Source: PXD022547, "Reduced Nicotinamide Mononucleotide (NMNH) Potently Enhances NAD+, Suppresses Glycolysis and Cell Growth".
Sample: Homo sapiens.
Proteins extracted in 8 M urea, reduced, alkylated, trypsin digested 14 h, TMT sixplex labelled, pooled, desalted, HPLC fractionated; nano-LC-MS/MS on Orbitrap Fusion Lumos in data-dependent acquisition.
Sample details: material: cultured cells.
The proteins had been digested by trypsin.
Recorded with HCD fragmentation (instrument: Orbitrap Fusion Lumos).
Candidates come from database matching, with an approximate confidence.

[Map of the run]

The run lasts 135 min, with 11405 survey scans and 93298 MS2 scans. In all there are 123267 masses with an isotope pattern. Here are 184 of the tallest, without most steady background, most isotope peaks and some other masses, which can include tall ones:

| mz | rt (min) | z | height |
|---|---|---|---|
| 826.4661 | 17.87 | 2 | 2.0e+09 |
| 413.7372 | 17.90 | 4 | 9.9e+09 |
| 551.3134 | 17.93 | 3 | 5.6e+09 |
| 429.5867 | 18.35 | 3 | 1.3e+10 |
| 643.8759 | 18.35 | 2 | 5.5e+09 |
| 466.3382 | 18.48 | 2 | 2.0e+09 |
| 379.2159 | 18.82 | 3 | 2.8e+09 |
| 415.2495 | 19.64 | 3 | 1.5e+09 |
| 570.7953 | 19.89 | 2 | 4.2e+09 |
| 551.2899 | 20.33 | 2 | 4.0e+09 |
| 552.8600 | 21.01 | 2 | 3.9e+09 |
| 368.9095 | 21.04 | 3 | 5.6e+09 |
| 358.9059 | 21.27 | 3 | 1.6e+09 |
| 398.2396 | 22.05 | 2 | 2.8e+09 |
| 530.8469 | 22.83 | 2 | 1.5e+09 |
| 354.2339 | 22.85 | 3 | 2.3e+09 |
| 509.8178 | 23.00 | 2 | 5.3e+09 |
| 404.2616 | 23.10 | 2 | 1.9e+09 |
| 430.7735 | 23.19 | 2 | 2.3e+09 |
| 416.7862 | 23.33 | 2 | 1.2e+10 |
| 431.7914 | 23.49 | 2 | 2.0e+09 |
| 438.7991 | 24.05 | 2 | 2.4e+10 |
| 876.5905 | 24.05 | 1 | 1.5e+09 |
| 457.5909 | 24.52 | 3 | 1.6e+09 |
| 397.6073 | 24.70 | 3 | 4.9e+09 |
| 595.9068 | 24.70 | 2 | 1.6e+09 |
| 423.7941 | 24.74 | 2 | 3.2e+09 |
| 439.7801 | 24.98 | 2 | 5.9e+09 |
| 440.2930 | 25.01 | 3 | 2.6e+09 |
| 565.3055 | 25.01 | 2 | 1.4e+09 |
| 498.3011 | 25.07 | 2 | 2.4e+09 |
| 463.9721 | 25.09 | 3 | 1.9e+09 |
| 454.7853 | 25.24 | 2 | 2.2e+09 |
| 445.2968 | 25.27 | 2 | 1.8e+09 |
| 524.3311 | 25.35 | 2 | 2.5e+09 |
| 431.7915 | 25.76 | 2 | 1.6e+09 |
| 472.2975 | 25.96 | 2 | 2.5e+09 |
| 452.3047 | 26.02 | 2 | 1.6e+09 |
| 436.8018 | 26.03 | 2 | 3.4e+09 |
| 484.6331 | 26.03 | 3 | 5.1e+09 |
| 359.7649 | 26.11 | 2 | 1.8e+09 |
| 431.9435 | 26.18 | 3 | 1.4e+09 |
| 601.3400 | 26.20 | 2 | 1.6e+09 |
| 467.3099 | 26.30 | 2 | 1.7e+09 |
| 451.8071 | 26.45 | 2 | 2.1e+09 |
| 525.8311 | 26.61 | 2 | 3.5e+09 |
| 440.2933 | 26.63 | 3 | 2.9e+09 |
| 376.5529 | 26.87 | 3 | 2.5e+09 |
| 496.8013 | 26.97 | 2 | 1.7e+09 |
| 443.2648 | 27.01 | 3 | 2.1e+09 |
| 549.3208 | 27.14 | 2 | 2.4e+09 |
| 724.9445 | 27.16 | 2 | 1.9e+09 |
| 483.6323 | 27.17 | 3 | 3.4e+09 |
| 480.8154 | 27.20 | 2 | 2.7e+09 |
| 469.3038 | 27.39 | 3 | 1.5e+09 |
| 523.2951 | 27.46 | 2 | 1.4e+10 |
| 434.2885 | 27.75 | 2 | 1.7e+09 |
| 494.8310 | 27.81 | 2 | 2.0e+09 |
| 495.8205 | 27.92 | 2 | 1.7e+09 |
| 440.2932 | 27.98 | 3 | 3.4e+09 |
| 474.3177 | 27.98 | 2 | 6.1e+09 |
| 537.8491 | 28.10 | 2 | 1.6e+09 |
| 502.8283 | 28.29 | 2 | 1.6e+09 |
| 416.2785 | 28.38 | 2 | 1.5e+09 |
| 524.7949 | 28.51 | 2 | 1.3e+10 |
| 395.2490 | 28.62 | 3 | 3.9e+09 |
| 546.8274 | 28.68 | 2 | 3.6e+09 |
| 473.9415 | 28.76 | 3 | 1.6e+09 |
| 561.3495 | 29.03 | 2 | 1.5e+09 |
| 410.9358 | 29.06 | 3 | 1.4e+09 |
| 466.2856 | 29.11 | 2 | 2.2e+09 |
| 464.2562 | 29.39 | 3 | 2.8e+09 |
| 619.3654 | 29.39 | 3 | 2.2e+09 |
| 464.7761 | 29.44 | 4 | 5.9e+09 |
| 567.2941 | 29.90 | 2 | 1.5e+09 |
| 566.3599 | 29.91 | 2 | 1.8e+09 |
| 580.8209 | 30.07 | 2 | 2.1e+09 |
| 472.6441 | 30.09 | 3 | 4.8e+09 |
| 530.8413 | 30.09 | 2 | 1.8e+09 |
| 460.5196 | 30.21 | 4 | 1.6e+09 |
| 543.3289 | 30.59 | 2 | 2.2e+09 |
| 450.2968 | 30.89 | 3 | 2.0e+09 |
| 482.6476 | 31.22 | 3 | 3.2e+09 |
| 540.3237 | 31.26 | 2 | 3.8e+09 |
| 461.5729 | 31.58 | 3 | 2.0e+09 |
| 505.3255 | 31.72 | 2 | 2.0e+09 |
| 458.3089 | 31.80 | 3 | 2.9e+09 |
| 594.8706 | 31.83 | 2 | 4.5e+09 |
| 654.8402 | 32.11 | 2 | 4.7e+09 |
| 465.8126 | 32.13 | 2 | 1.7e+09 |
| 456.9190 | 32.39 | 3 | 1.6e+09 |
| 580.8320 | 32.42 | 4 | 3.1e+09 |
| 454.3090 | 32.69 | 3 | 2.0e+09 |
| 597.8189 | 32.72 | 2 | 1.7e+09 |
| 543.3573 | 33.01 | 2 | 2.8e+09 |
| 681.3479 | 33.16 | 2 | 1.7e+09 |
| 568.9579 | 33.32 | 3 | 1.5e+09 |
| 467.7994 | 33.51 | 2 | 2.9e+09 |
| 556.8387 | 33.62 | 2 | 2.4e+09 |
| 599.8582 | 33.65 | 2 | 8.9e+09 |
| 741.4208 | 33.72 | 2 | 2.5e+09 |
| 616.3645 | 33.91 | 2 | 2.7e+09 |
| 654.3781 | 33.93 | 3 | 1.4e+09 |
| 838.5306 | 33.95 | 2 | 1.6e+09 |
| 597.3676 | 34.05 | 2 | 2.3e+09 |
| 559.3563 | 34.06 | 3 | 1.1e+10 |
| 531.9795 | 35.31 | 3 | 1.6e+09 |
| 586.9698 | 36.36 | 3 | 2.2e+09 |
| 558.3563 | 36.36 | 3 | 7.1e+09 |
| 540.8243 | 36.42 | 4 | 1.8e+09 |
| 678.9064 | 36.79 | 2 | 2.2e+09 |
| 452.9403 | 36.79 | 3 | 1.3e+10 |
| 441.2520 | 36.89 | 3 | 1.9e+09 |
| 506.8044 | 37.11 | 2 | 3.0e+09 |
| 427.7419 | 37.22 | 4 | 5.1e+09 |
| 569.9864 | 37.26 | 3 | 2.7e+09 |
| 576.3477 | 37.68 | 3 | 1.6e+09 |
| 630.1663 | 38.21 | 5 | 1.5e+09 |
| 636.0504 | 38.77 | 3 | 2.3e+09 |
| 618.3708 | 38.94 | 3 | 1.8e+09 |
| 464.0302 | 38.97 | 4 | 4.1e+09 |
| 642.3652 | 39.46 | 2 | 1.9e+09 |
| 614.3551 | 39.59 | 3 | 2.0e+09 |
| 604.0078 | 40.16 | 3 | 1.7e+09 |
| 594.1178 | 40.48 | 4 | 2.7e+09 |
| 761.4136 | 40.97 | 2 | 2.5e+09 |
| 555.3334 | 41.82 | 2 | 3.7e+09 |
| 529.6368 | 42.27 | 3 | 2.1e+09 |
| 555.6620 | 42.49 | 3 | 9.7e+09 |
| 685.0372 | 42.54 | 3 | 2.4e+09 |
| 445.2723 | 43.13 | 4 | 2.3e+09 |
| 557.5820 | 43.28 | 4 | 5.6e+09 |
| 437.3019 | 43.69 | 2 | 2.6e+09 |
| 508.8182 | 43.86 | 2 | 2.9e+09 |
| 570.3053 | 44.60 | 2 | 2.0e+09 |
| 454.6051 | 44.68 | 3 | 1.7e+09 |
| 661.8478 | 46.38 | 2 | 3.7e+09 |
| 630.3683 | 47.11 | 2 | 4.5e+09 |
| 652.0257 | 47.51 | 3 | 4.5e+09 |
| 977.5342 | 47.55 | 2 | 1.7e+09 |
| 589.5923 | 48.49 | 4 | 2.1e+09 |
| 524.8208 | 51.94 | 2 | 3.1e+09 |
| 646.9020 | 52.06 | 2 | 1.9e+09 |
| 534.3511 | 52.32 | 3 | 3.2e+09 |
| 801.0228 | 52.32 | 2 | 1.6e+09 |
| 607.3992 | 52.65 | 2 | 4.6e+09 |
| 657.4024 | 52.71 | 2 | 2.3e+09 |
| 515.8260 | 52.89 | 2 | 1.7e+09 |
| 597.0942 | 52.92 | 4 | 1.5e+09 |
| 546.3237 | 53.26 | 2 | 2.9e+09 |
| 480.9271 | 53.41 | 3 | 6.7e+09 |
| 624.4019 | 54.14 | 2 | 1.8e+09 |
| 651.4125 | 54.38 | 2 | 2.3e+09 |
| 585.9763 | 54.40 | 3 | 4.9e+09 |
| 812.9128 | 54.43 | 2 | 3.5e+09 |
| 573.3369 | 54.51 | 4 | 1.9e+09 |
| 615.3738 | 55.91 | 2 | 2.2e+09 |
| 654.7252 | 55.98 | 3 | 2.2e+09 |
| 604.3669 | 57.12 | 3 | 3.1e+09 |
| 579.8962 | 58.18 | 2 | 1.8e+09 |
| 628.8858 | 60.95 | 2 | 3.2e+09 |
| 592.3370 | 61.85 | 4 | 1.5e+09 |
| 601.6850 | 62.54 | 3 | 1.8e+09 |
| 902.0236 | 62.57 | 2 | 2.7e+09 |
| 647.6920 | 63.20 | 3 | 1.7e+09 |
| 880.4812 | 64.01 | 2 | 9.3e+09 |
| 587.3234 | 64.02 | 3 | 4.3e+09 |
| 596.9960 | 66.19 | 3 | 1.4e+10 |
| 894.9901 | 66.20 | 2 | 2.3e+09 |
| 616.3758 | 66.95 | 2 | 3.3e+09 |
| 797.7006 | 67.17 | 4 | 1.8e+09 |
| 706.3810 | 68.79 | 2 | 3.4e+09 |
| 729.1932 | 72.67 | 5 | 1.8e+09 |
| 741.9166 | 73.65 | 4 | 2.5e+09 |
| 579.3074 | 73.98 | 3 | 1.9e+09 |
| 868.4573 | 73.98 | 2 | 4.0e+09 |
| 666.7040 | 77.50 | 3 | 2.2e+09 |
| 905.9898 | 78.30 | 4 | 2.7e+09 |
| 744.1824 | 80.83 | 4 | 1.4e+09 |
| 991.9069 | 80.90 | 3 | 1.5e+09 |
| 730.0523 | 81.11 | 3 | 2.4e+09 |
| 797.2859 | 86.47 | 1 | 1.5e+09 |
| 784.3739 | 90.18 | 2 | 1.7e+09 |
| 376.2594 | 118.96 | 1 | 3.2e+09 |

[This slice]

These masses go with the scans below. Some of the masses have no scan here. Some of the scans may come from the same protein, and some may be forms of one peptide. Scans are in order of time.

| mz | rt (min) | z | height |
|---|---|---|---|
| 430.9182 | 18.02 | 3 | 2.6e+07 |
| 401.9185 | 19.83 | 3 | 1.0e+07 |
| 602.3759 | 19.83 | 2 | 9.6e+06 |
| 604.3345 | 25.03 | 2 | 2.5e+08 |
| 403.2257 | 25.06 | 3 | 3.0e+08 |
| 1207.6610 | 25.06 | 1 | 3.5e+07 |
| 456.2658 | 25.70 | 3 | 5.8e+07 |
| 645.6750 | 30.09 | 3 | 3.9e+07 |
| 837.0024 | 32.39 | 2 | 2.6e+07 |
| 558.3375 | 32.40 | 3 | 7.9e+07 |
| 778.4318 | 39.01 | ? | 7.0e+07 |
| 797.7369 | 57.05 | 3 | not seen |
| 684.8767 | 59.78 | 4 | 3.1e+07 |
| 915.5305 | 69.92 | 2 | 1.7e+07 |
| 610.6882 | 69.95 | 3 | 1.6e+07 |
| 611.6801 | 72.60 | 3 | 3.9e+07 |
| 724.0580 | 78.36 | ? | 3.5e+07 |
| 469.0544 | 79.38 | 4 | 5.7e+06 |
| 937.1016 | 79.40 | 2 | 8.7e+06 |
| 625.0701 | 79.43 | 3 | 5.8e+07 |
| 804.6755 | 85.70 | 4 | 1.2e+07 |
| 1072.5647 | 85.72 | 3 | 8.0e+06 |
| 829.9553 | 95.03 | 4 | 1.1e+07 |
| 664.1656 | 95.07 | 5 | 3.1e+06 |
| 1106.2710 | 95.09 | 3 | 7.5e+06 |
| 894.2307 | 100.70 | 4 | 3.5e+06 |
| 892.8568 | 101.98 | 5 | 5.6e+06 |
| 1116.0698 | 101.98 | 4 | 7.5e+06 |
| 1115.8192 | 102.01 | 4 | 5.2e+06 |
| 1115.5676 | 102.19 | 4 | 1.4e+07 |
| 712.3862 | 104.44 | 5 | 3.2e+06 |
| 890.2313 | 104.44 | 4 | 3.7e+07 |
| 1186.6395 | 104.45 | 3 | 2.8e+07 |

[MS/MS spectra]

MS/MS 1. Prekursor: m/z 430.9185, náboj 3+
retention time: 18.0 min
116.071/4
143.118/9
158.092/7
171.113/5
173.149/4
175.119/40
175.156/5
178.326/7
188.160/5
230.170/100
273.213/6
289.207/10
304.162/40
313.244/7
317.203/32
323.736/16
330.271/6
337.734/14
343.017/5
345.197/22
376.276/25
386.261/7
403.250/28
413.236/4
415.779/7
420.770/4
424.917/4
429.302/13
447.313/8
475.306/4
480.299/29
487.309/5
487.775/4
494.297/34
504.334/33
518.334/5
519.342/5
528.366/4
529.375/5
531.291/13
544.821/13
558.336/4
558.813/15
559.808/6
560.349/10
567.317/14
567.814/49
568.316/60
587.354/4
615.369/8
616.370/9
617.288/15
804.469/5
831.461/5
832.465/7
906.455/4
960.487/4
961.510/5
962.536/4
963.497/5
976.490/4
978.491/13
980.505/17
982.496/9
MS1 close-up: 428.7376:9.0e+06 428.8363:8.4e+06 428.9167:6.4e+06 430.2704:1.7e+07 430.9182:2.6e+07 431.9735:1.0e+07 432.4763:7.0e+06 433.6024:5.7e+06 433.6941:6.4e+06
Best candidate: (tmt)-SK(tmt)PSEER (prob. 95%)
Source protein: AT-rich interactive domain-containing protein 5B (ARID5B, Q14865)
Annotated peaks:
158.09,y1-NH3
175.12,y1
230.17,intact tag
289.21,a1
304.16,y2
317.20,b1
337.73,b2²⁺
386.26,b3²⁺
420.77,b4-H2O²⁺
424.92,precursor-H2O³⁺
487.78,y6²⁺
494.30,b5²⁺
558.81,b6²⁺
617.29,y5

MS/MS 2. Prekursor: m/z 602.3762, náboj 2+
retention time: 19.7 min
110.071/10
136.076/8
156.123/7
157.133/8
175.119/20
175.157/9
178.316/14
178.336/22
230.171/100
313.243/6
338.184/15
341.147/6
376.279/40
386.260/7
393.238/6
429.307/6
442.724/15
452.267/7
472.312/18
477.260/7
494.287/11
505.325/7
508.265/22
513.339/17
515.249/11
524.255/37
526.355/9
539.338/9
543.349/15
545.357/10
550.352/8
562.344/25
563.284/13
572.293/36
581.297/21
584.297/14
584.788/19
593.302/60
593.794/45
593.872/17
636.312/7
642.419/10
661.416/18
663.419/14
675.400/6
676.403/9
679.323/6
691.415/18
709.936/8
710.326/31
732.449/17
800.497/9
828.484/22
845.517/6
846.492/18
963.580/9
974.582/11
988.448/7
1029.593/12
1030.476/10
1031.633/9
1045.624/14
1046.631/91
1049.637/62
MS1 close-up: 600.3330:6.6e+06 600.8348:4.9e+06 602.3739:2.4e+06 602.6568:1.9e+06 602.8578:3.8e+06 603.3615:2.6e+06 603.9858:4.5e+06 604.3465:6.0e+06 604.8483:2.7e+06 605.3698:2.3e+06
Best candidate: NK(tmt)AVGEK(tmt) (prob. 99%)
Source protein: NADH dehydrogenase [ubiquinone] 1 alpha subcomplex subunit 9, mitochondrial (NDUFA9, Q16795)
Annotated peaks:
230.17,intact tag
376.28,y1
472.31,b2
505.33,y2
543.35,b3
545.36,y6²⁺
562.34,y3
593.87,precursor-NH3²⁺
642.42,b4
661.42,y4
732.45,y5
828.48,b6

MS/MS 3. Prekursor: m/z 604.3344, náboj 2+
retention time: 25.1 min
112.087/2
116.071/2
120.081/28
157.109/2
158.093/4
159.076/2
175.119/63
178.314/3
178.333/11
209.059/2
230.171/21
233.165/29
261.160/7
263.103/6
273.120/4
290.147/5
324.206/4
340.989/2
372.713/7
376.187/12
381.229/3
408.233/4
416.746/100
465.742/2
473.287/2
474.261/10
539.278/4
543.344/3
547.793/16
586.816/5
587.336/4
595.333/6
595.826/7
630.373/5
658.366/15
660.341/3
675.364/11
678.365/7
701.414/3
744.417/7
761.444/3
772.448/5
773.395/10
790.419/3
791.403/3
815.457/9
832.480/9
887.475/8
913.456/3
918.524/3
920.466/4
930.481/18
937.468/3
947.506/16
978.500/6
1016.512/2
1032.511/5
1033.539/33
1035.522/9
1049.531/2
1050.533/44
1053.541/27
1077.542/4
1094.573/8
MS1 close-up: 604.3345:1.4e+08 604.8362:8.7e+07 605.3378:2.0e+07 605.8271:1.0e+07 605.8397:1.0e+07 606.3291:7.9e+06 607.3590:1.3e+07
Best candidate: LFDANK(tmt)DR (prob. 99%)
Source protein: Glucose-6-phosphate isomerase (GPI, P06744)
Annotated peaks:
112.09,immonium R-NH3
120.08,immonium F
157.11,y1-H2O
158.09,y1-NH3
175.12,y1
230.17,intact tag
233.17,a2
261.16,b2
263.10,int(FD)
273.12,y2-NH3
290.15,y2
372.71,y4-NH3²⁺
376.19,b3
381.23,y4²⁺
408.23,y5-NH3²⁺
416.75,y5²⁺
465.74,y6-NH3²⁺
474.26,y6²⁺
539.28,y7-NH3²⁺
543.34,int(ANK(tmt))
547.79,y7²⁺
587.34,int(NK(tmt)D)
595.33,precursor-H2O²⁺
595.83,precursor-NH3²⁺
630.37,y3-NH3
744.42,y4-NH3
761.44,y4
815.46,y5-NH3
832.48,y5
918.52,b6
930.48,y6-NH3
947.51,y6
1016.51,b7-NH3
1033.54,b7
1077.54,y7-NH3
1094.57,y7

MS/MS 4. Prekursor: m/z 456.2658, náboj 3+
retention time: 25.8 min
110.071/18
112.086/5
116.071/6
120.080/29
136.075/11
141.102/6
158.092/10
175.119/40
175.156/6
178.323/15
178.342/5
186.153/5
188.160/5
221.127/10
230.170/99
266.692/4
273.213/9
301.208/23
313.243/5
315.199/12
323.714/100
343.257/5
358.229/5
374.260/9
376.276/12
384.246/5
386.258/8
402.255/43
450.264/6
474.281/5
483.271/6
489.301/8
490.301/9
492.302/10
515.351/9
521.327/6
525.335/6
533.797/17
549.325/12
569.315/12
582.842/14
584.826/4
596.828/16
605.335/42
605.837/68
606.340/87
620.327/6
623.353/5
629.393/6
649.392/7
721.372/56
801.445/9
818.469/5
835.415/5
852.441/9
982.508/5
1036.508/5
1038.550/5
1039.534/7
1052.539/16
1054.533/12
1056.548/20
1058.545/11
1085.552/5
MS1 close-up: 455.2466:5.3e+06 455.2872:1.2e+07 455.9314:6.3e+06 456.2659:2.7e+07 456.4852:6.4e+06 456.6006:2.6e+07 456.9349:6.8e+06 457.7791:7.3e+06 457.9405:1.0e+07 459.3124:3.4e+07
Best candidate: (tmt)-ATFGDNK(tmt)R (prob. 99%)
Source protein: Prolyl endopeptidase-like (PREPL, Q4J6C6)
Annotated peaks:
112.09,immonium R-NH3
120.08,immonium F
158.09,y1-NH3
175.12,y1
230.17,intact tag
266.69,y2²⁺
273.21,a1
301.21,b1
315.20,y3-NH3²⁺
323.71,y3²⁺
374.26,a2
384.25,b2-H2O
402.26,b2
450.26,precursor-H2O³⁺
483.27,y6²⁺
515.35,y2-NH3
521.33,a3
533.80,y7²⁺
549.33,b3
606.34,b4
629.39,y3-NH3
721.37,b5
801.45,y5-NH3
818.47,y5
835.42,b6

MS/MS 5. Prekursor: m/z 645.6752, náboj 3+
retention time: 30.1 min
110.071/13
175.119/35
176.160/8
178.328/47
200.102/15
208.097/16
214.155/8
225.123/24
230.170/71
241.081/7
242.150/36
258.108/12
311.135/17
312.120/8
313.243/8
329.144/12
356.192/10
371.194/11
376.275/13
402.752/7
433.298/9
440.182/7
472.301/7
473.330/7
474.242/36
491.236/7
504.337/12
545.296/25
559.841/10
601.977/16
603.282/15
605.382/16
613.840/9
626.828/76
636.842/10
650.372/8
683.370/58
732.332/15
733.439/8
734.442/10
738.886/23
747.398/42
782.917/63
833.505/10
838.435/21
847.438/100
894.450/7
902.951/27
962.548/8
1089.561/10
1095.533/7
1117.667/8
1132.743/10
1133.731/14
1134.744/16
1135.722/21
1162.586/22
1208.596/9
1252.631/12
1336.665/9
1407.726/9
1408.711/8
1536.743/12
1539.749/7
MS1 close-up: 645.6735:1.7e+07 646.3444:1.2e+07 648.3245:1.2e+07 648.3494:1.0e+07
Best candidate: LQEAQLYK(tmt)EEGNQR (prob. 99%)
Source protein: Tetratricopeptide repeat protein 9C (TTC9C, Q8N5M4)
Annotated peaks:
175.12,y1
200.10,int(AQ)
214.16,a2
225.12,b2-NH3
230.17,intact tag
242.15,b2
258.11,int(QE)
311.14,int(QEA-H2O)
329.14,int(QEA)
371.19,b3
474.24,y4
545.30,y7²⁺
603.28,y5
626.83,y8²⁺
650.37,int(YK(tmt)E)
683.37,b6
732.33,y6
738.89,y10-NH3²⁺
747.40,y10²⁺
782.92,y11²⁺
838.44,y12-H2O²⁺
847.44,y12²⁺
902.95,y13-NH3²⁺

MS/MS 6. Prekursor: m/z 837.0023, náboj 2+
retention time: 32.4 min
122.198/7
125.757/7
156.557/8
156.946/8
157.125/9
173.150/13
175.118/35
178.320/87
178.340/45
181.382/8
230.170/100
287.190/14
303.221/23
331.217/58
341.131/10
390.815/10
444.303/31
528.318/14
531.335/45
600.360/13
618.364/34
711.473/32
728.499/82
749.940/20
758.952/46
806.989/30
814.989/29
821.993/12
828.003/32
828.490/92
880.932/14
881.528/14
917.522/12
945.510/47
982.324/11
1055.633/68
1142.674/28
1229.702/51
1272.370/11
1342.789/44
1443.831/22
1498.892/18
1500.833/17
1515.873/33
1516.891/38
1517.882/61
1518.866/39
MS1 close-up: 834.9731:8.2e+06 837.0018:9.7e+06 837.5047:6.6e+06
Best candidate: (tmt)-TLSSPTEPVK(tmt)R (prob. 99%)
Source protein: Proteasome subunit beta type-10 (PSMB10, P40306)
Annotated peaks:
175.12,y1
230.17,intact tag
303.22,a1
331.22,b1
444.30,b2
528.32,y7²⁺
531.34,b3
600.36,b4-H2O
618.36,b4
711.47,y4-NH3
728.50,y4
749.94,b10²⁺
828.00,precursor-H2O²⁺
828.49,precursor-NH3²⁺
881.53,int(PTEPVK(tmt))
945.51,b7
1055.63,y7
1142.67,y8
1229.70,y9
1342.79,y10
1498.89,b10

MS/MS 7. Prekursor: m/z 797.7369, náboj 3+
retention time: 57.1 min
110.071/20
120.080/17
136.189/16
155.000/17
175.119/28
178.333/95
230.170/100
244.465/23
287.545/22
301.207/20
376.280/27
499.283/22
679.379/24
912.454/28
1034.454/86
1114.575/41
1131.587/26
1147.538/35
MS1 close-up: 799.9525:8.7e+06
Best candidate: (tmt)-AAETSDDDLIPFGDRPTVSR (prob. 90%)
Source protein: Roquin-1 (RC3H1, Q5TC82)
Annotated peaks:
120.08,immonium F
175.12,y1
230.17,intact tag
301.21,b1
679.38,y12²⁺
1034.45,b8
1114.58,y10-NH3
1131.59,y10
1147.54,b9

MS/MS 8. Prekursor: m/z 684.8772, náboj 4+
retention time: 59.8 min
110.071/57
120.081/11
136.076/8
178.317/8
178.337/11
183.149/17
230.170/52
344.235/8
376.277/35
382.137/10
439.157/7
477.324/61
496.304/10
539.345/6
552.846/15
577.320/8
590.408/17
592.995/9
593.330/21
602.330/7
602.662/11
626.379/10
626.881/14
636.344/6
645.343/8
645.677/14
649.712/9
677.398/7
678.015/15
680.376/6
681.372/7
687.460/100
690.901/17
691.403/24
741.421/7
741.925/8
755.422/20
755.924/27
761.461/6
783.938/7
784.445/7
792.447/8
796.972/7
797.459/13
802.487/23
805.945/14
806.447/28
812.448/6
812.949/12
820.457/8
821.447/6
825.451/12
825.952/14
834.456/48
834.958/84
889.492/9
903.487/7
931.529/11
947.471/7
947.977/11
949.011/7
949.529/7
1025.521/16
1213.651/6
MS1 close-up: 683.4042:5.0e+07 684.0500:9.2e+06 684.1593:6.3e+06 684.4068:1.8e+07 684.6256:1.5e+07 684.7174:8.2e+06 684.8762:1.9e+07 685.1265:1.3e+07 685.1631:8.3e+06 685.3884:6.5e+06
Best candidate: (tmt)-FAEGK(tmt)LFEETGHEDPITK(tmt) picked at isotope +1 (prob. 99%)
Source protein: Prolyl endopeptidase-like (PREPL, Q4J6C6)
Annotated peaks:
110.07,immonium H
120.08,immonium F
230.17,intact tag
344.24,y4²⁺
376.28,y1
382.14,int(HED)
439.16,int(GHED)
477.32,y2
496.30,b5²⁺
552.85,b6²⁺
577.32,b3
590.41,y3
602.33,b12³⁺
602.66,b12³⁺ isotope
626.38,b7²⁺
626.88,b7²⁺ isotope
645.34,b13³⁺
645.68,b13³⁺ isotope
680.38,precursor-NH3⁴⁺
687.46,y4
690.90,b8²⁺
691.40,b8²⁺ isotope
755.42,b9²⁺
755.92,b9²⁺ isotope
802.49,y5
805.95,b10²⁺
806.45,b10²⁺ isotope
825.45,b11-H2O²⁺
825.95,b11-NH3²⁺
834.46,b11²⁺
834.96,b11²⁺ isotope
931.53,y6

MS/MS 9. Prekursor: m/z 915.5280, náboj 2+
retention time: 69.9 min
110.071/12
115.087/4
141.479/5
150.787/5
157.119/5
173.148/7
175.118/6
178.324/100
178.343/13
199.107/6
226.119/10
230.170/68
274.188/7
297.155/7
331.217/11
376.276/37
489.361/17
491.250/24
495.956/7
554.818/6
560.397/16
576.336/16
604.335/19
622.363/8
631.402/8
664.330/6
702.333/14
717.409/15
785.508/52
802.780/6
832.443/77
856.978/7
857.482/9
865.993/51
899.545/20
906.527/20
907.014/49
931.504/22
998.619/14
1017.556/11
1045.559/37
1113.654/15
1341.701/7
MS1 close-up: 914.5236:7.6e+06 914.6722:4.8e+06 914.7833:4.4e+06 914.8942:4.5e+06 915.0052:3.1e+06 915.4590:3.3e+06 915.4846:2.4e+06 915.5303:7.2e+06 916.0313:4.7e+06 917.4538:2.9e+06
Best candidate: (tmt)-TC(cam)ILDVNPQALK(tmt) (prob. 99%)
Source protein: Protein PALS2 (PALS2, Q9NZW5)
Annotated peaks:
226.12,int(PQ)
230.17,intact tag
297.16,int(PQA)
331.22,b1
376.28,y1
489.36,y2
491.25,b2
560.40,y3
576.34,a3
604.34,b3
717.41,b4
785.51,y5
832.44,b5
899.55,y6
906.53,precursor-H2O²⁺
907.01,precursor-NH3²⁺
931.50,b6
998.62,y7
1017.56,a7
1045.56,b7
1113.65,y8
1341.70,b10

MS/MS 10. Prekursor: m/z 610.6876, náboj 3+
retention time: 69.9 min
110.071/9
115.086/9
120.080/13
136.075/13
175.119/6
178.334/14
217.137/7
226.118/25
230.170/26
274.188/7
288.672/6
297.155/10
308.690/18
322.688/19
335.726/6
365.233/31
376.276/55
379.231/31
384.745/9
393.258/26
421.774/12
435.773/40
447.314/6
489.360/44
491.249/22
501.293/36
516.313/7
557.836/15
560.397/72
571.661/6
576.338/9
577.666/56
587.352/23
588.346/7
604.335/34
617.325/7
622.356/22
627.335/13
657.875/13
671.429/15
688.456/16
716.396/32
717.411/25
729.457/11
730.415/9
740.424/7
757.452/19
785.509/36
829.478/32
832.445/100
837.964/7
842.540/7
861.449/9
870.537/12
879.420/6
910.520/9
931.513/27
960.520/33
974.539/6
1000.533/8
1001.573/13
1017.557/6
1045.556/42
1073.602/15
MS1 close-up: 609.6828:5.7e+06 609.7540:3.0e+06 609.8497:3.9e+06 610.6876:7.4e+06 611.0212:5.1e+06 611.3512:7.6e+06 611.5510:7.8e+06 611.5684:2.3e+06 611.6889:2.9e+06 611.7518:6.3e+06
Same neutral mass as scan 9, in a different charge state and at about the same time. Shared peaks include scan 9's b4, b5, b6, b7, y1, y2, y3 and y5.
Best candidate: (tmt)-TC(cam)ILDVNPQALK(tmt) (prob. 99%)
Source protein: Protein PALS2 (PALS2, Q9NZW5)
Annotated peaks:
226.12,int(PQ)
230.17,intact tag
297.16,int(PQA)
376.28,y1
384.75,y5-NH3²⁺
393.26,y5²⁺
489.36,y2
491.25,b2
560.40,y3
576.34,a3
604.34,b3
671.43,y4-NH3
688.46,y4
717.41,b4
785.51,y5
832.45,b5
931.51,b6
1017.56,a7
1045.56,b7

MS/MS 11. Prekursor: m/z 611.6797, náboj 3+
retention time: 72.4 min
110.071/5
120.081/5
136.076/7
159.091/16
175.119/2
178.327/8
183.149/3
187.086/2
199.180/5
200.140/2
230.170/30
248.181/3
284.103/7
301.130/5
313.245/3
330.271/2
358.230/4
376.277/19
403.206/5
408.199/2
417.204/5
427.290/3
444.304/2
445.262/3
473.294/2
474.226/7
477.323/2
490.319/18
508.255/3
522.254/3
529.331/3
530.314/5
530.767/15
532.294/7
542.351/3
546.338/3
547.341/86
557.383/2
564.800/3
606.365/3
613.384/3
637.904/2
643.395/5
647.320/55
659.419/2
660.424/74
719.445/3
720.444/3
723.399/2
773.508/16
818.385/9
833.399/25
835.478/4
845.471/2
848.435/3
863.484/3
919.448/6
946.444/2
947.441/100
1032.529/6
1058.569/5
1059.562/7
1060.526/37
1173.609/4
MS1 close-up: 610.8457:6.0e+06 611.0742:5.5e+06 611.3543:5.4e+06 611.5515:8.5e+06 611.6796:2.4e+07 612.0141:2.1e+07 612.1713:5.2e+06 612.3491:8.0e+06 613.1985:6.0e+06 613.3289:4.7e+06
Best candidate: unidentified

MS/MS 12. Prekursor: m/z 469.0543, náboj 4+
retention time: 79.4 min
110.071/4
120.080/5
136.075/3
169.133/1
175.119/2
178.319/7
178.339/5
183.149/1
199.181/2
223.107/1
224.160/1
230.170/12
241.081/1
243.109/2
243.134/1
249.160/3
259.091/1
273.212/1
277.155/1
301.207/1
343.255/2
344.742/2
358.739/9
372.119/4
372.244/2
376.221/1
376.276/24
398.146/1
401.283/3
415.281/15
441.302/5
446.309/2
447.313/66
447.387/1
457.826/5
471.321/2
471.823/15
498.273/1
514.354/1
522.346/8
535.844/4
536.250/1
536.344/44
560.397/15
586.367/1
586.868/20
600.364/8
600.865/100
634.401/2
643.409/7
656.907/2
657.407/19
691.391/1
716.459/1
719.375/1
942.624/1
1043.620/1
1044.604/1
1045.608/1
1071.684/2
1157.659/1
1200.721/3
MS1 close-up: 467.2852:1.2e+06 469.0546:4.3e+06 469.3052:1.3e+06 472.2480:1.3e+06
Best candidate: (tmt)-K(tmt)ELIEELIAK(tmt) (prob. 99%)
Source protein: Nucleolar protein 14 (NOP14, P78316)
Annotated peaks:
224.16,y2²⁺
230.17,intact tag
241.08,int(EE-H2O)
243.13,int(EL)
259.09,int(EE)
358.74,b2²⁺
376.28,y1
415.28,b3²⁺
447.31,y2
471.82,b4²⁺
536.34,b5²⁺
560.40,y3
600.87,b6²⁺
657.41,b7²⁺
1071.68,b5
1200.72,b6

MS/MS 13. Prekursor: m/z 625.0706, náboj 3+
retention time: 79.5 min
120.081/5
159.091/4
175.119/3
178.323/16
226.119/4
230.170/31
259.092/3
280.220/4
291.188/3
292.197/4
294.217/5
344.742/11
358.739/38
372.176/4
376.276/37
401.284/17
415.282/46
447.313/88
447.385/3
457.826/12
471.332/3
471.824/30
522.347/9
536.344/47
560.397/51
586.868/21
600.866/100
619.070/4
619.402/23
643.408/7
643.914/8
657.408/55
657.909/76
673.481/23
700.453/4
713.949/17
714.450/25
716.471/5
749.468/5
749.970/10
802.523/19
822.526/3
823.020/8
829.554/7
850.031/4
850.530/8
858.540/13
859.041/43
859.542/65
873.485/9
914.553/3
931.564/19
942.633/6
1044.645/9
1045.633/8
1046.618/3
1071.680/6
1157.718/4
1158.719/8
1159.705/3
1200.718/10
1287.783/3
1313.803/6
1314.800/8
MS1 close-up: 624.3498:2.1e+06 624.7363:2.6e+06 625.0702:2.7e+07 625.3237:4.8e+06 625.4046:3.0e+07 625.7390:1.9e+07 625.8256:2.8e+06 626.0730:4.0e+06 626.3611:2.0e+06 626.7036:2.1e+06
The same neutral mass as scan 12, in a different charge state and at about the same time. Recurring here: that scan's b5, b5²⁺, b6, b6²⁺, b7²⁺, y1, y2 and y3.
Best candidate: (tmt)-K(tmt)ELIEELIAK(tmt) (prob. 99%)
Source protein: Nucleolar protein 14 (NOP14, P78316)
Annotated peaks:
230.17,intact tag
259.09,int(EE)
294.22,b1²⁺
358.74,b2²⁺
372.18,int(IEE)
376.28,y1
415.28,b3²⁺
447.31,y2
471.82,b4²⁺
536.34,b5²⁺
560.40,y3
600.87,b6²⁺
619.07,precursor-H2O³⁺
657.41,b7²⁺
657.91,b7²⁺ isotope
673.48,y4
713.95,b8²⁺
714.45,b8²⁺ isotope
716.47,b2
749.47,b9²⁺
802.52,y5
829.55,b3
931.56,y6
942.63,b4
1044.65,y7
1071.68,b5
1200.72,b6
1313.80,b7
1314.80,b7 isotope

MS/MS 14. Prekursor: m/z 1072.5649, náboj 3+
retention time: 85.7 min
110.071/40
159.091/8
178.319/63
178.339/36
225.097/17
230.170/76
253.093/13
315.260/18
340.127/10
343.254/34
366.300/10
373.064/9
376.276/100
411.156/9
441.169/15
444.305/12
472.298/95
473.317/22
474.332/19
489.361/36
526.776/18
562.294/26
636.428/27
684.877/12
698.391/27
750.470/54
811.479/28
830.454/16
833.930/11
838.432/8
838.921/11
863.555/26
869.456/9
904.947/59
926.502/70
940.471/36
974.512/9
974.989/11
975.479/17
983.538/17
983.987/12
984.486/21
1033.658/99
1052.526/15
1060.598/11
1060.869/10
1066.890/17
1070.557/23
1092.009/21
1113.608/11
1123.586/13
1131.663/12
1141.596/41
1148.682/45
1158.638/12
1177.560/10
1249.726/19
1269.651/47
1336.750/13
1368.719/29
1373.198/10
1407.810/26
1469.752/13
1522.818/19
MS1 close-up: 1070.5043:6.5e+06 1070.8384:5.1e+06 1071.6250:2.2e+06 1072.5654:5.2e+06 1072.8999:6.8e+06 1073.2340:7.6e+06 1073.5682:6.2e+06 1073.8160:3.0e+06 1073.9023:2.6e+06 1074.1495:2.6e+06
Best candidate: (tmt)-IEPELDGSAQVTSHDASTN(deam)GLINFIK(tmt) (prob. 99%)
Source protein: Glucose-6-phosphate isomerase (GPI, P06744)
Annotated peaks:
110.07,immonium H
225.10,int(SH)
230.17,intact tag
253.09,int(HD)
315.26,a1
340.13,int(SHD)
343.25,b1
376.28,y1
444.31,a2
472.30,b2
489.36,y2
636.43,y3
698.39,b4
750.47,y4
811.48,b5
830.45,y13²⁺
838.43,b14-H2O²⁺
838.92,b14-NH3²⁺
863.56,y5
904.95,b15²⁺
926.50,b6
940.47,b16²⁺
974.99,b17-H2O²⁺
975.48,b17-NH3²⁺
983.54,b7
983.99,b17²⁺
984.49,b17²⁺ isotope
1033.66,y7
1066.89,precursor-NH3³⁺
1070.56,b8
1092.01,b19²⁺
1123.59,b9-H2O
1131.66,y8-NH3
1141.60,b9
1148.68,y8
1249.73,y9
1269.65,b10
1336.75,y10
1368.72,b11
1407.81,y11
1469.75,b12
1522.82,y12

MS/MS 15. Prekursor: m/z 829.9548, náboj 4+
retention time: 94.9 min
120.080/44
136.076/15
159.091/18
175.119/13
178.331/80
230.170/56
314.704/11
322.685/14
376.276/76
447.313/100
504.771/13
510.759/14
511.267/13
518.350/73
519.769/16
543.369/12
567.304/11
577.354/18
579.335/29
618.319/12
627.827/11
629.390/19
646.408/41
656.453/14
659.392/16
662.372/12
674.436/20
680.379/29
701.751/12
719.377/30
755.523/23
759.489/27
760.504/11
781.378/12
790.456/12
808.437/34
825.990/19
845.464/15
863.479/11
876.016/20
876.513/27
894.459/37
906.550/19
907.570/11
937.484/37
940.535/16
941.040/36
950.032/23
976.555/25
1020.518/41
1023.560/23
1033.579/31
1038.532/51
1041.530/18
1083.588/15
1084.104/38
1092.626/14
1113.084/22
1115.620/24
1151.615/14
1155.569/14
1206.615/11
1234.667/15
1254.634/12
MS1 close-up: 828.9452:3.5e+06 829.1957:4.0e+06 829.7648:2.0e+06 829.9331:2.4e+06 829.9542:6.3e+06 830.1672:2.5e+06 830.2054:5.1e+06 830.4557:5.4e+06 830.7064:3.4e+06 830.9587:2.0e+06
Best candidate: (tmt)-TFTTQETITNAETAK(tmt)EWFLQAAK(tmt) (prob. 99%)
Source protein: Glucose-6-phosphate isomerase (GPI, P06744)
Annotated peaks:
120.08,immonium F
159.09,immonium W
230.17,intact tag
376.28,y1
447.31,y2
518.35,y3
579.34,b3
629.39,y4-NH3
646.41,y4
659.39,int(ETAK(tmt))
662.37,b4-H2O
680.38,b4
759.49,y5
808.44,b5
876.02,y11²⁺
876.51,y11²⁺ isotope
906.55,y6
937.48,b6
940.54,y12²⁺
1020.52,b7-H2O
1038.53,b7
1083.59,y15²⁺
1092.63,y7
1113.08,b16²⁺
1151.62,b8
1234.67,b9-H2O

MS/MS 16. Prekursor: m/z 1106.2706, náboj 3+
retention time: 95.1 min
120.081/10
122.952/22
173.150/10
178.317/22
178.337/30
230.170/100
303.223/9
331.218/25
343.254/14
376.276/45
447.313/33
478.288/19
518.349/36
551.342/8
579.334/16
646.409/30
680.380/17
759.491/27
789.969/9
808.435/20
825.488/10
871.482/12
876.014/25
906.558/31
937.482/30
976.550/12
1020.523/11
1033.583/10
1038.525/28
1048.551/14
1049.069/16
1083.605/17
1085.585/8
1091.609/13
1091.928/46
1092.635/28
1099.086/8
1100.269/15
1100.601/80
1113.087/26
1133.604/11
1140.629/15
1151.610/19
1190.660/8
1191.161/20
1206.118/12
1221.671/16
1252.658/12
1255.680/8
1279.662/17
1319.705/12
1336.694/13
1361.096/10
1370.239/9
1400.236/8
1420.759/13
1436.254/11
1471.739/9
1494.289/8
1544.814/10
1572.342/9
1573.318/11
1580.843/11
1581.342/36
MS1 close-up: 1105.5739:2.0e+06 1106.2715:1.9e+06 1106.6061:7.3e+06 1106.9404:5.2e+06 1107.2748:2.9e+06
The same neutral mass as scan 15, in a different charge state and at about the same time. The peaks in common include that scan's y2, y3, y4, y5, y6, y7, y11²⁺ and y15²⁺.
Best candidate: (tmt)-TFTTQETITNAETAK(tmt)EWFLQAAK(tmt) (prob. 99%)
Source protein: Glucose-6-phosphate isomerase (GPI, P06744)
Annotated peaks:
120.08,immonium F
230.17,intact tag
303.22,a1
331.22,b1
376.28,y1
447.31,y2
478.29,b2
518.35,y3
551.34,a3
579.33,b3
646.41,y4
680.38,b4
759.49,y5
789.97,y9²⁺
808.44,b5
825.49,y10²⁺
876.01,y11²⁺
906.56,y6
937.48,b6
1020.52,b7-H2O
1038.53,b7
1048.55,b15²⁺
1083.61,y15²⁺
1092.64,y7
1100.27,precursor-H2O³⁺
1100.60,precursor-NH3³⁺
1113.09,b16²⁺
1133.60,b8-H2O
1151.61,b8
1190.66,y17²⁺
1191.16,y17²⁺ isotope
1206.12,b17²⁺
1221.67,y8
1252.66,b9
1279.66,b18²⁺
1400.24,b20²⁺

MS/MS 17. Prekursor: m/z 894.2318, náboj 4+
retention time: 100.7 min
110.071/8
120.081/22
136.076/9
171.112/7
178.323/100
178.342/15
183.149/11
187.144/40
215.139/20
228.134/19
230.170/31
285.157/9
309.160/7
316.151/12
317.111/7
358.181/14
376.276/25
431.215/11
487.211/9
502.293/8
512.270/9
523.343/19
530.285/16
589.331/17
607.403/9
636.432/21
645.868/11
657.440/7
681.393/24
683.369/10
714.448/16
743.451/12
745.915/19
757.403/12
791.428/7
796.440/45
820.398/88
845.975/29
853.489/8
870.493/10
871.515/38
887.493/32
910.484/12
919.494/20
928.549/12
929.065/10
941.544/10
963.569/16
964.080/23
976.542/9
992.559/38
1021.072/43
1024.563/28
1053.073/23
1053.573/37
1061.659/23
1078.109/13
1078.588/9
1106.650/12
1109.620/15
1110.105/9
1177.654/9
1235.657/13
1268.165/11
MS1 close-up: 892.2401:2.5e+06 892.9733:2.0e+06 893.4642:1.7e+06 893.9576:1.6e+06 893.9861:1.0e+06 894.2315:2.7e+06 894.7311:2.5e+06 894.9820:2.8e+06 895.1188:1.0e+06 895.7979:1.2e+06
Best candidate: TITDVINIGIGGSDLGPLM(ox)VTEALK(tmt)PYSSGGPR (prob. 99%)
Source protein: Glucose-6-phosphate isomerase (GPI, P06744)
Annotated peaks:
136.08,immonium Y
187.14,a2
215.14,b2
228.13,int(GIG)
230.17,intact tag
285.16,int(NIG)
316.15,int(TDV)
317.11,int(GGSD)
358.18,int(PLM(ox))
431.22,b4
512.27,b5-H2O
530.29,b5
589.33,y9²⁺
645.87,y10²⁺
681.39,y11²⁺
683.37,y17³⁺
745.92,y12²⁺
757.40,b7
796.44,y13²⁺
820.40,y8
845.98,y14²⁺
870.49,b8
887.49,y15-CH4SO²⁺
910.48,b9-NH3
919.49,y15²⁺
992.56,y17-CH4SO²⁺
1021.07,y18-CH4SO²⁺
1024.56,y17²⁺
1053.07,y18²⁺
1053.57,y18²⁺ isotope
1109.62,y19²⁺
1177.65,y9

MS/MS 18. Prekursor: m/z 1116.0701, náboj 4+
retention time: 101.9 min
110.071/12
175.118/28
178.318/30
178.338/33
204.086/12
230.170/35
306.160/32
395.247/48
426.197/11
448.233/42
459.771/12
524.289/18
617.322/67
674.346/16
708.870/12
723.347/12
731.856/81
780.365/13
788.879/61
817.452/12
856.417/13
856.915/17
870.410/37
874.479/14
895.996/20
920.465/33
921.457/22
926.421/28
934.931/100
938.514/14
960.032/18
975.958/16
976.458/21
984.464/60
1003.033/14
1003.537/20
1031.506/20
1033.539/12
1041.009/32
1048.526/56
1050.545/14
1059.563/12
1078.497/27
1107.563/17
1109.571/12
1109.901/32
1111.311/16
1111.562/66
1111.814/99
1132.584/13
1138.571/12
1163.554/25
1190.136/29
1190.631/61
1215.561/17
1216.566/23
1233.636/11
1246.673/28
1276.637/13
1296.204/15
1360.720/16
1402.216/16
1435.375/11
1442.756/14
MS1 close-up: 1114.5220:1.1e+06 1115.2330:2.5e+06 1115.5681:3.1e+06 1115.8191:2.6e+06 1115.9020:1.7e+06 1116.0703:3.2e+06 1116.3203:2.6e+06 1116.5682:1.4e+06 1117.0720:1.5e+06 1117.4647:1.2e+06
Best candidate: (tmt)-SK(tmt)DEEADNDNYEVLFNLEELK(tmt)LDQPFIDC(cam)IR picked at isotope +2 (prob. 99%)
Source protein: Prolyl endopeptidase-like (PREPL, Q4J6C6)
Annotated peaks:
175.12,y1
230.17,intact tag
395.25,b3²⁺
448.23,y3
459.77,b4²⁺
524.29,b5²⁺
617.32,b7²⁺
674.35,b8²⁺
723.35,b9-NH3²⁺
731.86,b9²⁺
780.37,b10-NH3²⁺
788.88,b10²⁺
817.45,y11²⁺
870.41,b11²⁺
920.47,y7
926.42,b12-NH3²⁺
934.93,b12²⁺
938.51,y13²⁺
975.96,b13-NH3²⁺
976.46,b13-NH3²⁺ isotope
984.46,b13²⁺
1003.03,y14²⁺
1003.54,y14²⁺ isotope
1031.51,y8-NH3
1041.01,b14²⁺
1048.53,y8
1111.31,precursor-NH3⁴⁺
1111.56,precursor-NH3⁴⁺ isotope
1111.81,precursor-NH3⁴⁺ 2nd isotope
1163.55,y9
1190.14,y17²⁺
1190.63,y17²⁺ isotope
1233.64,b7
1246.67,y18²⁺
1276.64,y10
1296.20,y19²⁺
1360.72,y20²⁺

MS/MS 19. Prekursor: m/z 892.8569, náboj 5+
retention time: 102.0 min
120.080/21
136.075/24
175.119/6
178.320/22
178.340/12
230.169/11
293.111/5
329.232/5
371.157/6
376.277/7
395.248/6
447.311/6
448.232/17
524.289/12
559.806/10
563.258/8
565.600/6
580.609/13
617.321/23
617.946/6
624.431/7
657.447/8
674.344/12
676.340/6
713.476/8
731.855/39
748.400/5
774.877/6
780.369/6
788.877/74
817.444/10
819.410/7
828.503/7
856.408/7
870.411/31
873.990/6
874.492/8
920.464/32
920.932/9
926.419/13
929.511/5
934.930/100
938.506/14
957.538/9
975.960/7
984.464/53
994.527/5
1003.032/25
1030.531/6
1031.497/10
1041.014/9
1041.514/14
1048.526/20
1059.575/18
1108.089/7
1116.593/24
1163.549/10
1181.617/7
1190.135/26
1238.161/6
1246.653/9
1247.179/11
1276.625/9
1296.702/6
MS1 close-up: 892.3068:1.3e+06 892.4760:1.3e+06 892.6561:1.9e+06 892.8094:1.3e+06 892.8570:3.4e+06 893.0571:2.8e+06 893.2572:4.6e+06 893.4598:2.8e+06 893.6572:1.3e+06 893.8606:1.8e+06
Best candidate: (tmt)-SK(tmt)DEEADNDNYEVLFNLEELK(tmt)LDQPFIDC(cam)IR picked at isotope +1 (prob. 99%)
Source protein: Prolyl endopeptidase-like (PREPL, Q4J6C6)
Annotated peaks:
120.08,immonium F
136.08,immonium Y
175.12,y1
230.17,intact tag
293.11,int(YE)
395.25,b3²⁺
448.23,y3
524.29,b5²⁺
559.81,b6²⁺
563.26,y4
617.32,b7²⁺
674.34,b8²⁺
676.34,y5
713.48,int(ELK(tmt)L)
731.86,b9²⁺
780.37,b10-NH3²⁺
788.88,b10²⁺
817.44,y11²⁺
870.41,b11²⁺
873.99,y12²⁺
874.49,y12²⁺ isotope
920.46,y7
926.42,b12-NH3²⁺
929.51,y13-H2O²⁺
934.93,b12²⁺
938.51,y13²⁺
975.96,b13-NH3²⁺
984.46,b13²⁺
994.53,y14-NH3²⁺
1003.03,y14²⁺
1031.50,y8-NH3
1041.01,b14²⁺
1041.51,b14²⁺ isotope
1048.53,y8
1059.58,y15²⁺
1108.09,y16-NH3²⁺
1116.59,y16²⁺
1163.55,y9
1181.62,y17-NH3²⁺
1190.14,y17²⁺
1238.16,y18-NH3²⁺
1276.63,y10

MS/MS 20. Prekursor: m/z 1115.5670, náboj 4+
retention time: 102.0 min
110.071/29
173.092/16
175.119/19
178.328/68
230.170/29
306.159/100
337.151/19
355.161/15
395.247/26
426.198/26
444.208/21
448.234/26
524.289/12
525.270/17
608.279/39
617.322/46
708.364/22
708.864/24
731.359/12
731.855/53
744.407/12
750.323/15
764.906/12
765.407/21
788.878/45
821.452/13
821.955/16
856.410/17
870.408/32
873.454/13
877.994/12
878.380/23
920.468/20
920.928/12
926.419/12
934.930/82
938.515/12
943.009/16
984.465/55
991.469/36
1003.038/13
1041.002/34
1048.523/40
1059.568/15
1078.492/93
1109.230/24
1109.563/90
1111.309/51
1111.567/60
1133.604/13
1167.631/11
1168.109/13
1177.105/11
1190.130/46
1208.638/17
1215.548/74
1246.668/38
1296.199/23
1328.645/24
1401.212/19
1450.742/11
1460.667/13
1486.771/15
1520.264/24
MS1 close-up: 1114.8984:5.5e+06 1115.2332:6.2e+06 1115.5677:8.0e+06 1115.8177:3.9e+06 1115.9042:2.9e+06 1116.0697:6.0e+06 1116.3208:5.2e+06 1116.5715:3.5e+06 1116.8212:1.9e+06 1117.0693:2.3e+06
Best candidate: (tmt)-SK(tmt)DEEADNDNYEVLFNLEELK(tmt)LDQPFIDC(cam)IR (prob. 99%)
Source protein: Prolyl endopeptidase-like (PREPL, Q4J6C6)
Annotated peaks:
175.12,y1
230.17,intact tag
395.25,b3²⁺
448.23,y3
524.29,b5²⁺
617.32,b7²⁺
731.86,b9²⁺
788.88,b10²⁺
870.41,b11²⁺
920.47,y7
926.42,b12-NH3²⁺
934.93,b12²⁺
938.52,y13²⁺
984.47,b13²⁺
1003.04,y14²⁺
1041.00,b14²⁺
1048.52,y8
1059.57,y15²⁺
1111.31,precursor-NH3⁴⁺
1111.57,precursor-NH3⁴⁺ isotope
1190.13,y17²⁺
1246.67,y18²⁺
1296.20,y19²⁺

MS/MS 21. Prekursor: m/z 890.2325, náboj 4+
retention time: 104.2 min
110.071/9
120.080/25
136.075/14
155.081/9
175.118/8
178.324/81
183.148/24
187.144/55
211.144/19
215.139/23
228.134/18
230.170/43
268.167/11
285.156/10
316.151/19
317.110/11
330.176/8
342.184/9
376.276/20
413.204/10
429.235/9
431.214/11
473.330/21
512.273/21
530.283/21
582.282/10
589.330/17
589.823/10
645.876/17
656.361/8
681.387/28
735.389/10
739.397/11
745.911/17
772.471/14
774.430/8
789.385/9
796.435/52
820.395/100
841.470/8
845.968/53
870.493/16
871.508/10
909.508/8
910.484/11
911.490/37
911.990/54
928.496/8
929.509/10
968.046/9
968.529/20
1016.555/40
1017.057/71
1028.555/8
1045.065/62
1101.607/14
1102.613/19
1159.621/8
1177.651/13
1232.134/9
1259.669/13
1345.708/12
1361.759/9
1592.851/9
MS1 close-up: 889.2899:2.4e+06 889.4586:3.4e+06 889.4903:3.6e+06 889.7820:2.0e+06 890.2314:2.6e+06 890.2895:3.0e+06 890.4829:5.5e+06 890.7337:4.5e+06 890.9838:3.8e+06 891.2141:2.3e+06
Compared with scan 17, this peptide measures about 16.00 Da lighter. The peaks in common include that scan's y8, y9, y9²⁺, y10²⁺, y11²⁺, y12²⁺, y13²⁺ and y14²⁺. Moved by the same mass, divided by the ion's charge: that scan's y15²⁺ to 911.49, y17²⁺ to 1016.56, y18²⁺ to 1045.07, y19²⁺ to 1101.61.
Best candidate: TITDVINIGIGGSDLGPLMVTEALK(tmt)PYSSGGPR (prob. 99%)
Source protein: Glucose-6-phosphate isomerase (GPI, P06744)
Annotated peaks:
136.08,immonium Y
155.08,int(GP)
175.12,y1
183.15,int(PL-CO)
187.14,a2
211.14,int(PL)
215.14,b2
228.13,int(IN)
230.17,intact tag
268.17,int(LGP)
285.16,int(NIG)
316.15,int(TDV)
317.11,int(GGSD)
342.18,int(PLM)
413.20,b4-H2O
429.24,int(ITDV)
431.21,b4
512.27,b5-H2O
530.28,b5
589.33,y9²⁺
645.88,y10²⁺
681.39,y11²⁺
739.40,b7-H2O
745.91,y12²⁺
796.44,y13²⁺
820.40,y8
845.97,y14²⁺
870.49,b8
909.51,b9-H2O
910.48,b9-NH3
911.49,y15²⁺
911.99,y15²⁺ isotope
1016.56,y17²⁺
1017.06,y17²⁺ isotope
1045.07,y18²⁺
1101.61,y19²⁺
1177.65,y9
1259.67,y23²⁺
1361.76,y11

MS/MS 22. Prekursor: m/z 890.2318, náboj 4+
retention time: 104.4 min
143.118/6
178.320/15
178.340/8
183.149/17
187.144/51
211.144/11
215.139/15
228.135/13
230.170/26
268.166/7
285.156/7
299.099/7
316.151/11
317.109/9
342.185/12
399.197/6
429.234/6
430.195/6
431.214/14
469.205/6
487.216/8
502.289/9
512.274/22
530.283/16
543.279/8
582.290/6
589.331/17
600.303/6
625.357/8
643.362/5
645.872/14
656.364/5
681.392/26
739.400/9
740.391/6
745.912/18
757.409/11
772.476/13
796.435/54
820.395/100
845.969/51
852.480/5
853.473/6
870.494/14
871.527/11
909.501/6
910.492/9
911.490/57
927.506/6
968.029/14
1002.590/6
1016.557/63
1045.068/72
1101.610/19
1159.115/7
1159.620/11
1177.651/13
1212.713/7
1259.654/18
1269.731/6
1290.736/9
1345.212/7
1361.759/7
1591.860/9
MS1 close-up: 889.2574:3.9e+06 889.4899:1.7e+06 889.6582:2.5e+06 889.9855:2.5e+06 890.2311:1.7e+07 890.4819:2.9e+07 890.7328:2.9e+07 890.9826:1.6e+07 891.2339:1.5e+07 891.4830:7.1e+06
The same precursor as scan 21 and at about the same time. The peaks in common include scan 21's y12²⁺, y13²⁺, y14²⁺, y15²⁺, y17²⁺, y18²⁺, y19²⁺ and y23²⁺.
Best candidate: TITDVINIGIGGSDLGPLMVTEALK(tmt)PYSSGGPR (prob. 99%)
Source protein: Glucose-6-phosphate isomerase (GPI, P06744)
Annotated peaks:
183.15,int(PL-CO)
187.14,a2
211.14,int(PL)
215.14,b2
228.14,int(IN)
230.17,intact tag
268.17,int(LGP)
285.16,int(NIG)
316.15,int(TDV)
317.11,int(GGSD)
342.19,int(PLM)
429.23,int(ITDV)
431.21,b4
502.29,a5
512.27,b5-H2O
530.28,b5
589.33,y9²⁺
625.36,b6-H2O
643.36,b6
645.87,y10²⁺
681.39,y11²⁺
739.40,b7-H2O
745.91,y12²⁺
757.41,b7
796.44,y13²⁺
820.40,y8
845.97,y14²⁺
852.48,b8-H2O
853.47,b8-NH3
870.49,b8
909.50,b9-H2O
910.49,b9-NH3
911.49,y15²⁺
927.51,b9
968.03,y16²⁺
1016.56,y17²⁺
1045.07,y18²⁺
1101.61,y19²⁺
1159.12,y20²⁺
1159.62,y20²⁺ isotope
1177.65,y9
1259.65,y23²⁺
1290.74,y10
1591.86,y13

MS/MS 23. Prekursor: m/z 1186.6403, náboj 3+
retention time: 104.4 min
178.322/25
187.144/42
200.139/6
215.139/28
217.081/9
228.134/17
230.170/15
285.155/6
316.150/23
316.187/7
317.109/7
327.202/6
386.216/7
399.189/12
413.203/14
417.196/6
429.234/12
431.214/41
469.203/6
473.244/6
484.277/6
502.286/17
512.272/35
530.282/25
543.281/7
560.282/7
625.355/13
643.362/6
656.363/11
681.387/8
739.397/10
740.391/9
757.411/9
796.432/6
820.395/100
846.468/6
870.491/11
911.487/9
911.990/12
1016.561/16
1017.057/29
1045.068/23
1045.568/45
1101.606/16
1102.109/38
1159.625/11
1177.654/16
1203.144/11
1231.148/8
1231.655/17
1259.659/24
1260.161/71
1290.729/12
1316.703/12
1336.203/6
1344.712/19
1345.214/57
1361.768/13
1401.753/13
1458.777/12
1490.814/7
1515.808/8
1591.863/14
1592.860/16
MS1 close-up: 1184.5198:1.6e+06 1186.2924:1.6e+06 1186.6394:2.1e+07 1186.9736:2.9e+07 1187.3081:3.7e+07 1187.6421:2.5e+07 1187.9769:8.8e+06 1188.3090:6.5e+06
The same neutral mass as scan 22, at another charge and at about the same time. The peaks in common include that scan's y11²⁺, y13, y13²⁺, y15²⁺, y17²⁺, y18²⁺, y19²⁺ and y23²⁺.
Best candidate: TITDVINIGIGGSDLGPLMVTEALK(tmt)PYSSGGPR (prob. 99%)
Source protein: Glucose-6-phosphate isomerase (GPI, P06744)
Annotated peaks:
187.14,a2
200.14,int(IN-CO)
215.14,b2
217.08,int(TD)
228.13,int(IN)
230.17,intact tag
285.16,int(NIG)
316.15,int(TDV)
316.19,b3
317.11,int(GGSD)
327.20,int(VIN)
386.22,y4
413.20,b4-H2O
429.23,int(ITDV)
431.21,b4
473.24,y5
502.29,a5
512.27,b5-H2O
530.28,b5
560.28,y6
625.36,b6-H2O
643.36,b6
681.39,y11²⁺
739.40,b7-H2O
740.39,b7-NH3
757.41,b7
796.43,y13²⁺
820.40,y8
870.49,b8
911.49,y15²⁺
911.99,y15²⁺ isotope
1016.56,y17²⁺
1017.06,y17²⁺ isotope
1045.07,y18²⁺
1045.57,y18²⁺ isotope
1101.61,y19²⁺
1102.11,y19²⁺ isotope
1159.63,y9-H2O
1177.65,y9
1231.15,y22²⁺
1231.66,y22²⁺ isotope
1259.66,y23²⁺
1290.73,y10
1336.20,y25-NH3²⁺
1344.71,y25²⁺
1345.21,y25²⁺ isotope
1361.77,y11
1490.81,y12
1591.86,y13
1592.86,y13 isotope

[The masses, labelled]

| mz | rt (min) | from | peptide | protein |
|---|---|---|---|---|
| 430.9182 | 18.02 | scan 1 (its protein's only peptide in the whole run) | (tmt)-SK(tmt)PSEER | ARID5B (rests on one peptide) |
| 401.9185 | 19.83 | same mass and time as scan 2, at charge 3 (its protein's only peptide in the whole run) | NK(tmt)AVGEK(tmt) | NDUFA9 (rests on one peptide) |
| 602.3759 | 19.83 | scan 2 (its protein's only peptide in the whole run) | NK(tmt)AVGEK(tmt) | NDUFA9 (rests on one peptide) |
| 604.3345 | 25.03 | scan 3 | LFDANK(tmt)DR | GPI |
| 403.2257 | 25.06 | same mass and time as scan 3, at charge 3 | LFDANK(tmt)DR | GPI |
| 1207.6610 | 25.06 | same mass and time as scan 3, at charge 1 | LFDANK(tmt)DR | GPI |
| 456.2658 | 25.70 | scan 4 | (tmt)-ATFGDNK(tmt)R | PREPL |
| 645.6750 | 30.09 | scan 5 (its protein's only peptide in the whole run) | LQEAQLYK(tmt)EEGNQR | TTC9C (rests on one peptide) |
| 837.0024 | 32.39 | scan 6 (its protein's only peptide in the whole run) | (tmt)-TLSSPTEPVK(tmt)R | PSMB10 (rests on one peptide) |
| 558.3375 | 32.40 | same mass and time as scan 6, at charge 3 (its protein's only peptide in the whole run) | (tmt)-TLSSPTEPVK(tmt)R | PSMB10 (rests on one peptide) |
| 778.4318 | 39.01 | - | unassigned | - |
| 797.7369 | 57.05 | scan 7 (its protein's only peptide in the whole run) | (tmt)-AAETSDDDLIPFGDRPTVSR | RC3H1 (rests on one peptide) |
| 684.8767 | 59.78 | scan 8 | (tmt)-FAEGK(tmt)LFEETGHEDPITK(tmt) picked at isotope +1 | PREPL |
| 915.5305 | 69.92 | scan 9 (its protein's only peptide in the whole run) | (tmt)-TC(cam)ILDVNPQALK(tmt) | PALS2 (rests on one peptide) |
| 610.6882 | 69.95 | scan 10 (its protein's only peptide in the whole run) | (tmt)-TC(cam)ILDVNPQALK(tmt) | PALS2 (rests on one peptide) |
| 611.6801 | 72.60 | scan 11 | unassigned | - |
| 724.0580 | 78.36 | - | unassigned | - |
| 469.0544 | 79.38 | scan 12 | (tmt)-K(tmt)ELIEELIAK(tmt) | NOP14 |
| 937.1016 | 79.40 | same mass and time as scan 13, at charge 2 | (tmt)-K(tmt)ELIEELIAK(tmt) | NOP14 |
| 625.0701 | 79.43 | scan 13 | (tmt)-K(tmt)ELIEELIAK(tmt) | NOP14 |
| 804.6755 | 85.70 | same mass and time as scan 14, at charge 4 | (tmt)-IEPELDGSAQVTSHDASTN(deam)GLINFIK(tmt) | GPI |
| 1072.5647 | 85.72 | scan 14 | (tmt)-IEPELDGSAQVTSHDASTN(deam)GLINFIK(tmt) | GPI |
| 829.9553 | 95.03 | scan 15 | (tmt)-TFTTQETITNAETAK(tmt)EWFLQAAK(tmt) | GPI |
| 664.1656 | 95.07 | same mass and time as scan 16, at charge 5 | (tmt)-TFTTQETITNAETAK(tmt)EWFLQAAK(tmt) | GPI |
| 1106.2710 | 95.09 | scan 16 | (tmt)-TFTTQETITNAETAK(tmt)EWFLQAAK(tmt) | GPI |
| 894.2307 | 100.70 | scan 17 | TITDVINIGIGGSDLGPLM(ox)VTEALK(tmt)PYSSGGPR | GPI |
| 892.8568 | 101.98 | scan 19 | (tmt)-SK(tmt)DEEADNDNYEVLFNLEELK(tmt)LDQPFIDC(cam)IR picked at isotope +1 | PREPL |
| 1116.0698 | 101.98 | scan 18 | (tmt)-SK(tmt)DEEADNDNYEVLFNLEELK(tmt)LDQPFIDC(cam)IR picked at isotope +2 | PREPL |
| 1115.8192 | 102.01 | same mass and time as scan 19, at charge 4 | (tmt)-SK(tmt)DEEADNDNYEVLFNLEELK(tmt)LDQPFIDC(cam)IR picked at isotope +1 | PREPL |
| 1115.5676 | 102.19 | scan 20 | (tmt)-SK(tmt)DEEADNDNYEVLFNLEELK(tmt)LDQPFIDC(cam)IR | PREPL |
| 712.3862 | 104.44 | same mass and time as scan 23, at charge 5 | TITDVINIGIGGSDLGPLMVTEALK(tmt)PYSSGGPR | GPI |
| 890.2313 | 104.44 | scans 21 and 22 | TITDVINIGIGGSDLGPLMVTEALK(tmt)PYSSGGPR | GPI |
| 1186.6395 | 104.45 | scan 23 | TITDVINIGIGGSDLGPLMVTEALK(tmt)PYSSGGPR | GPI |

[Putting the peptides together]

- Scans 3, 14, 15, 16, 17, 21, 22 and 23: 4 peptides of Glucose-6-phosphate isomerase (GPI, P06744). These scans cover residues 29-36, 148-180, 212-234 and 525-550 of its 558 residues.
- Scans 4, 8, 18, 19 and 20: 3 peptides of Prolyl endopeptidase-like (PREPL, Q4J6C6). These scans cover residues 132-162, 233-240 and 422-439 of its 727 residues.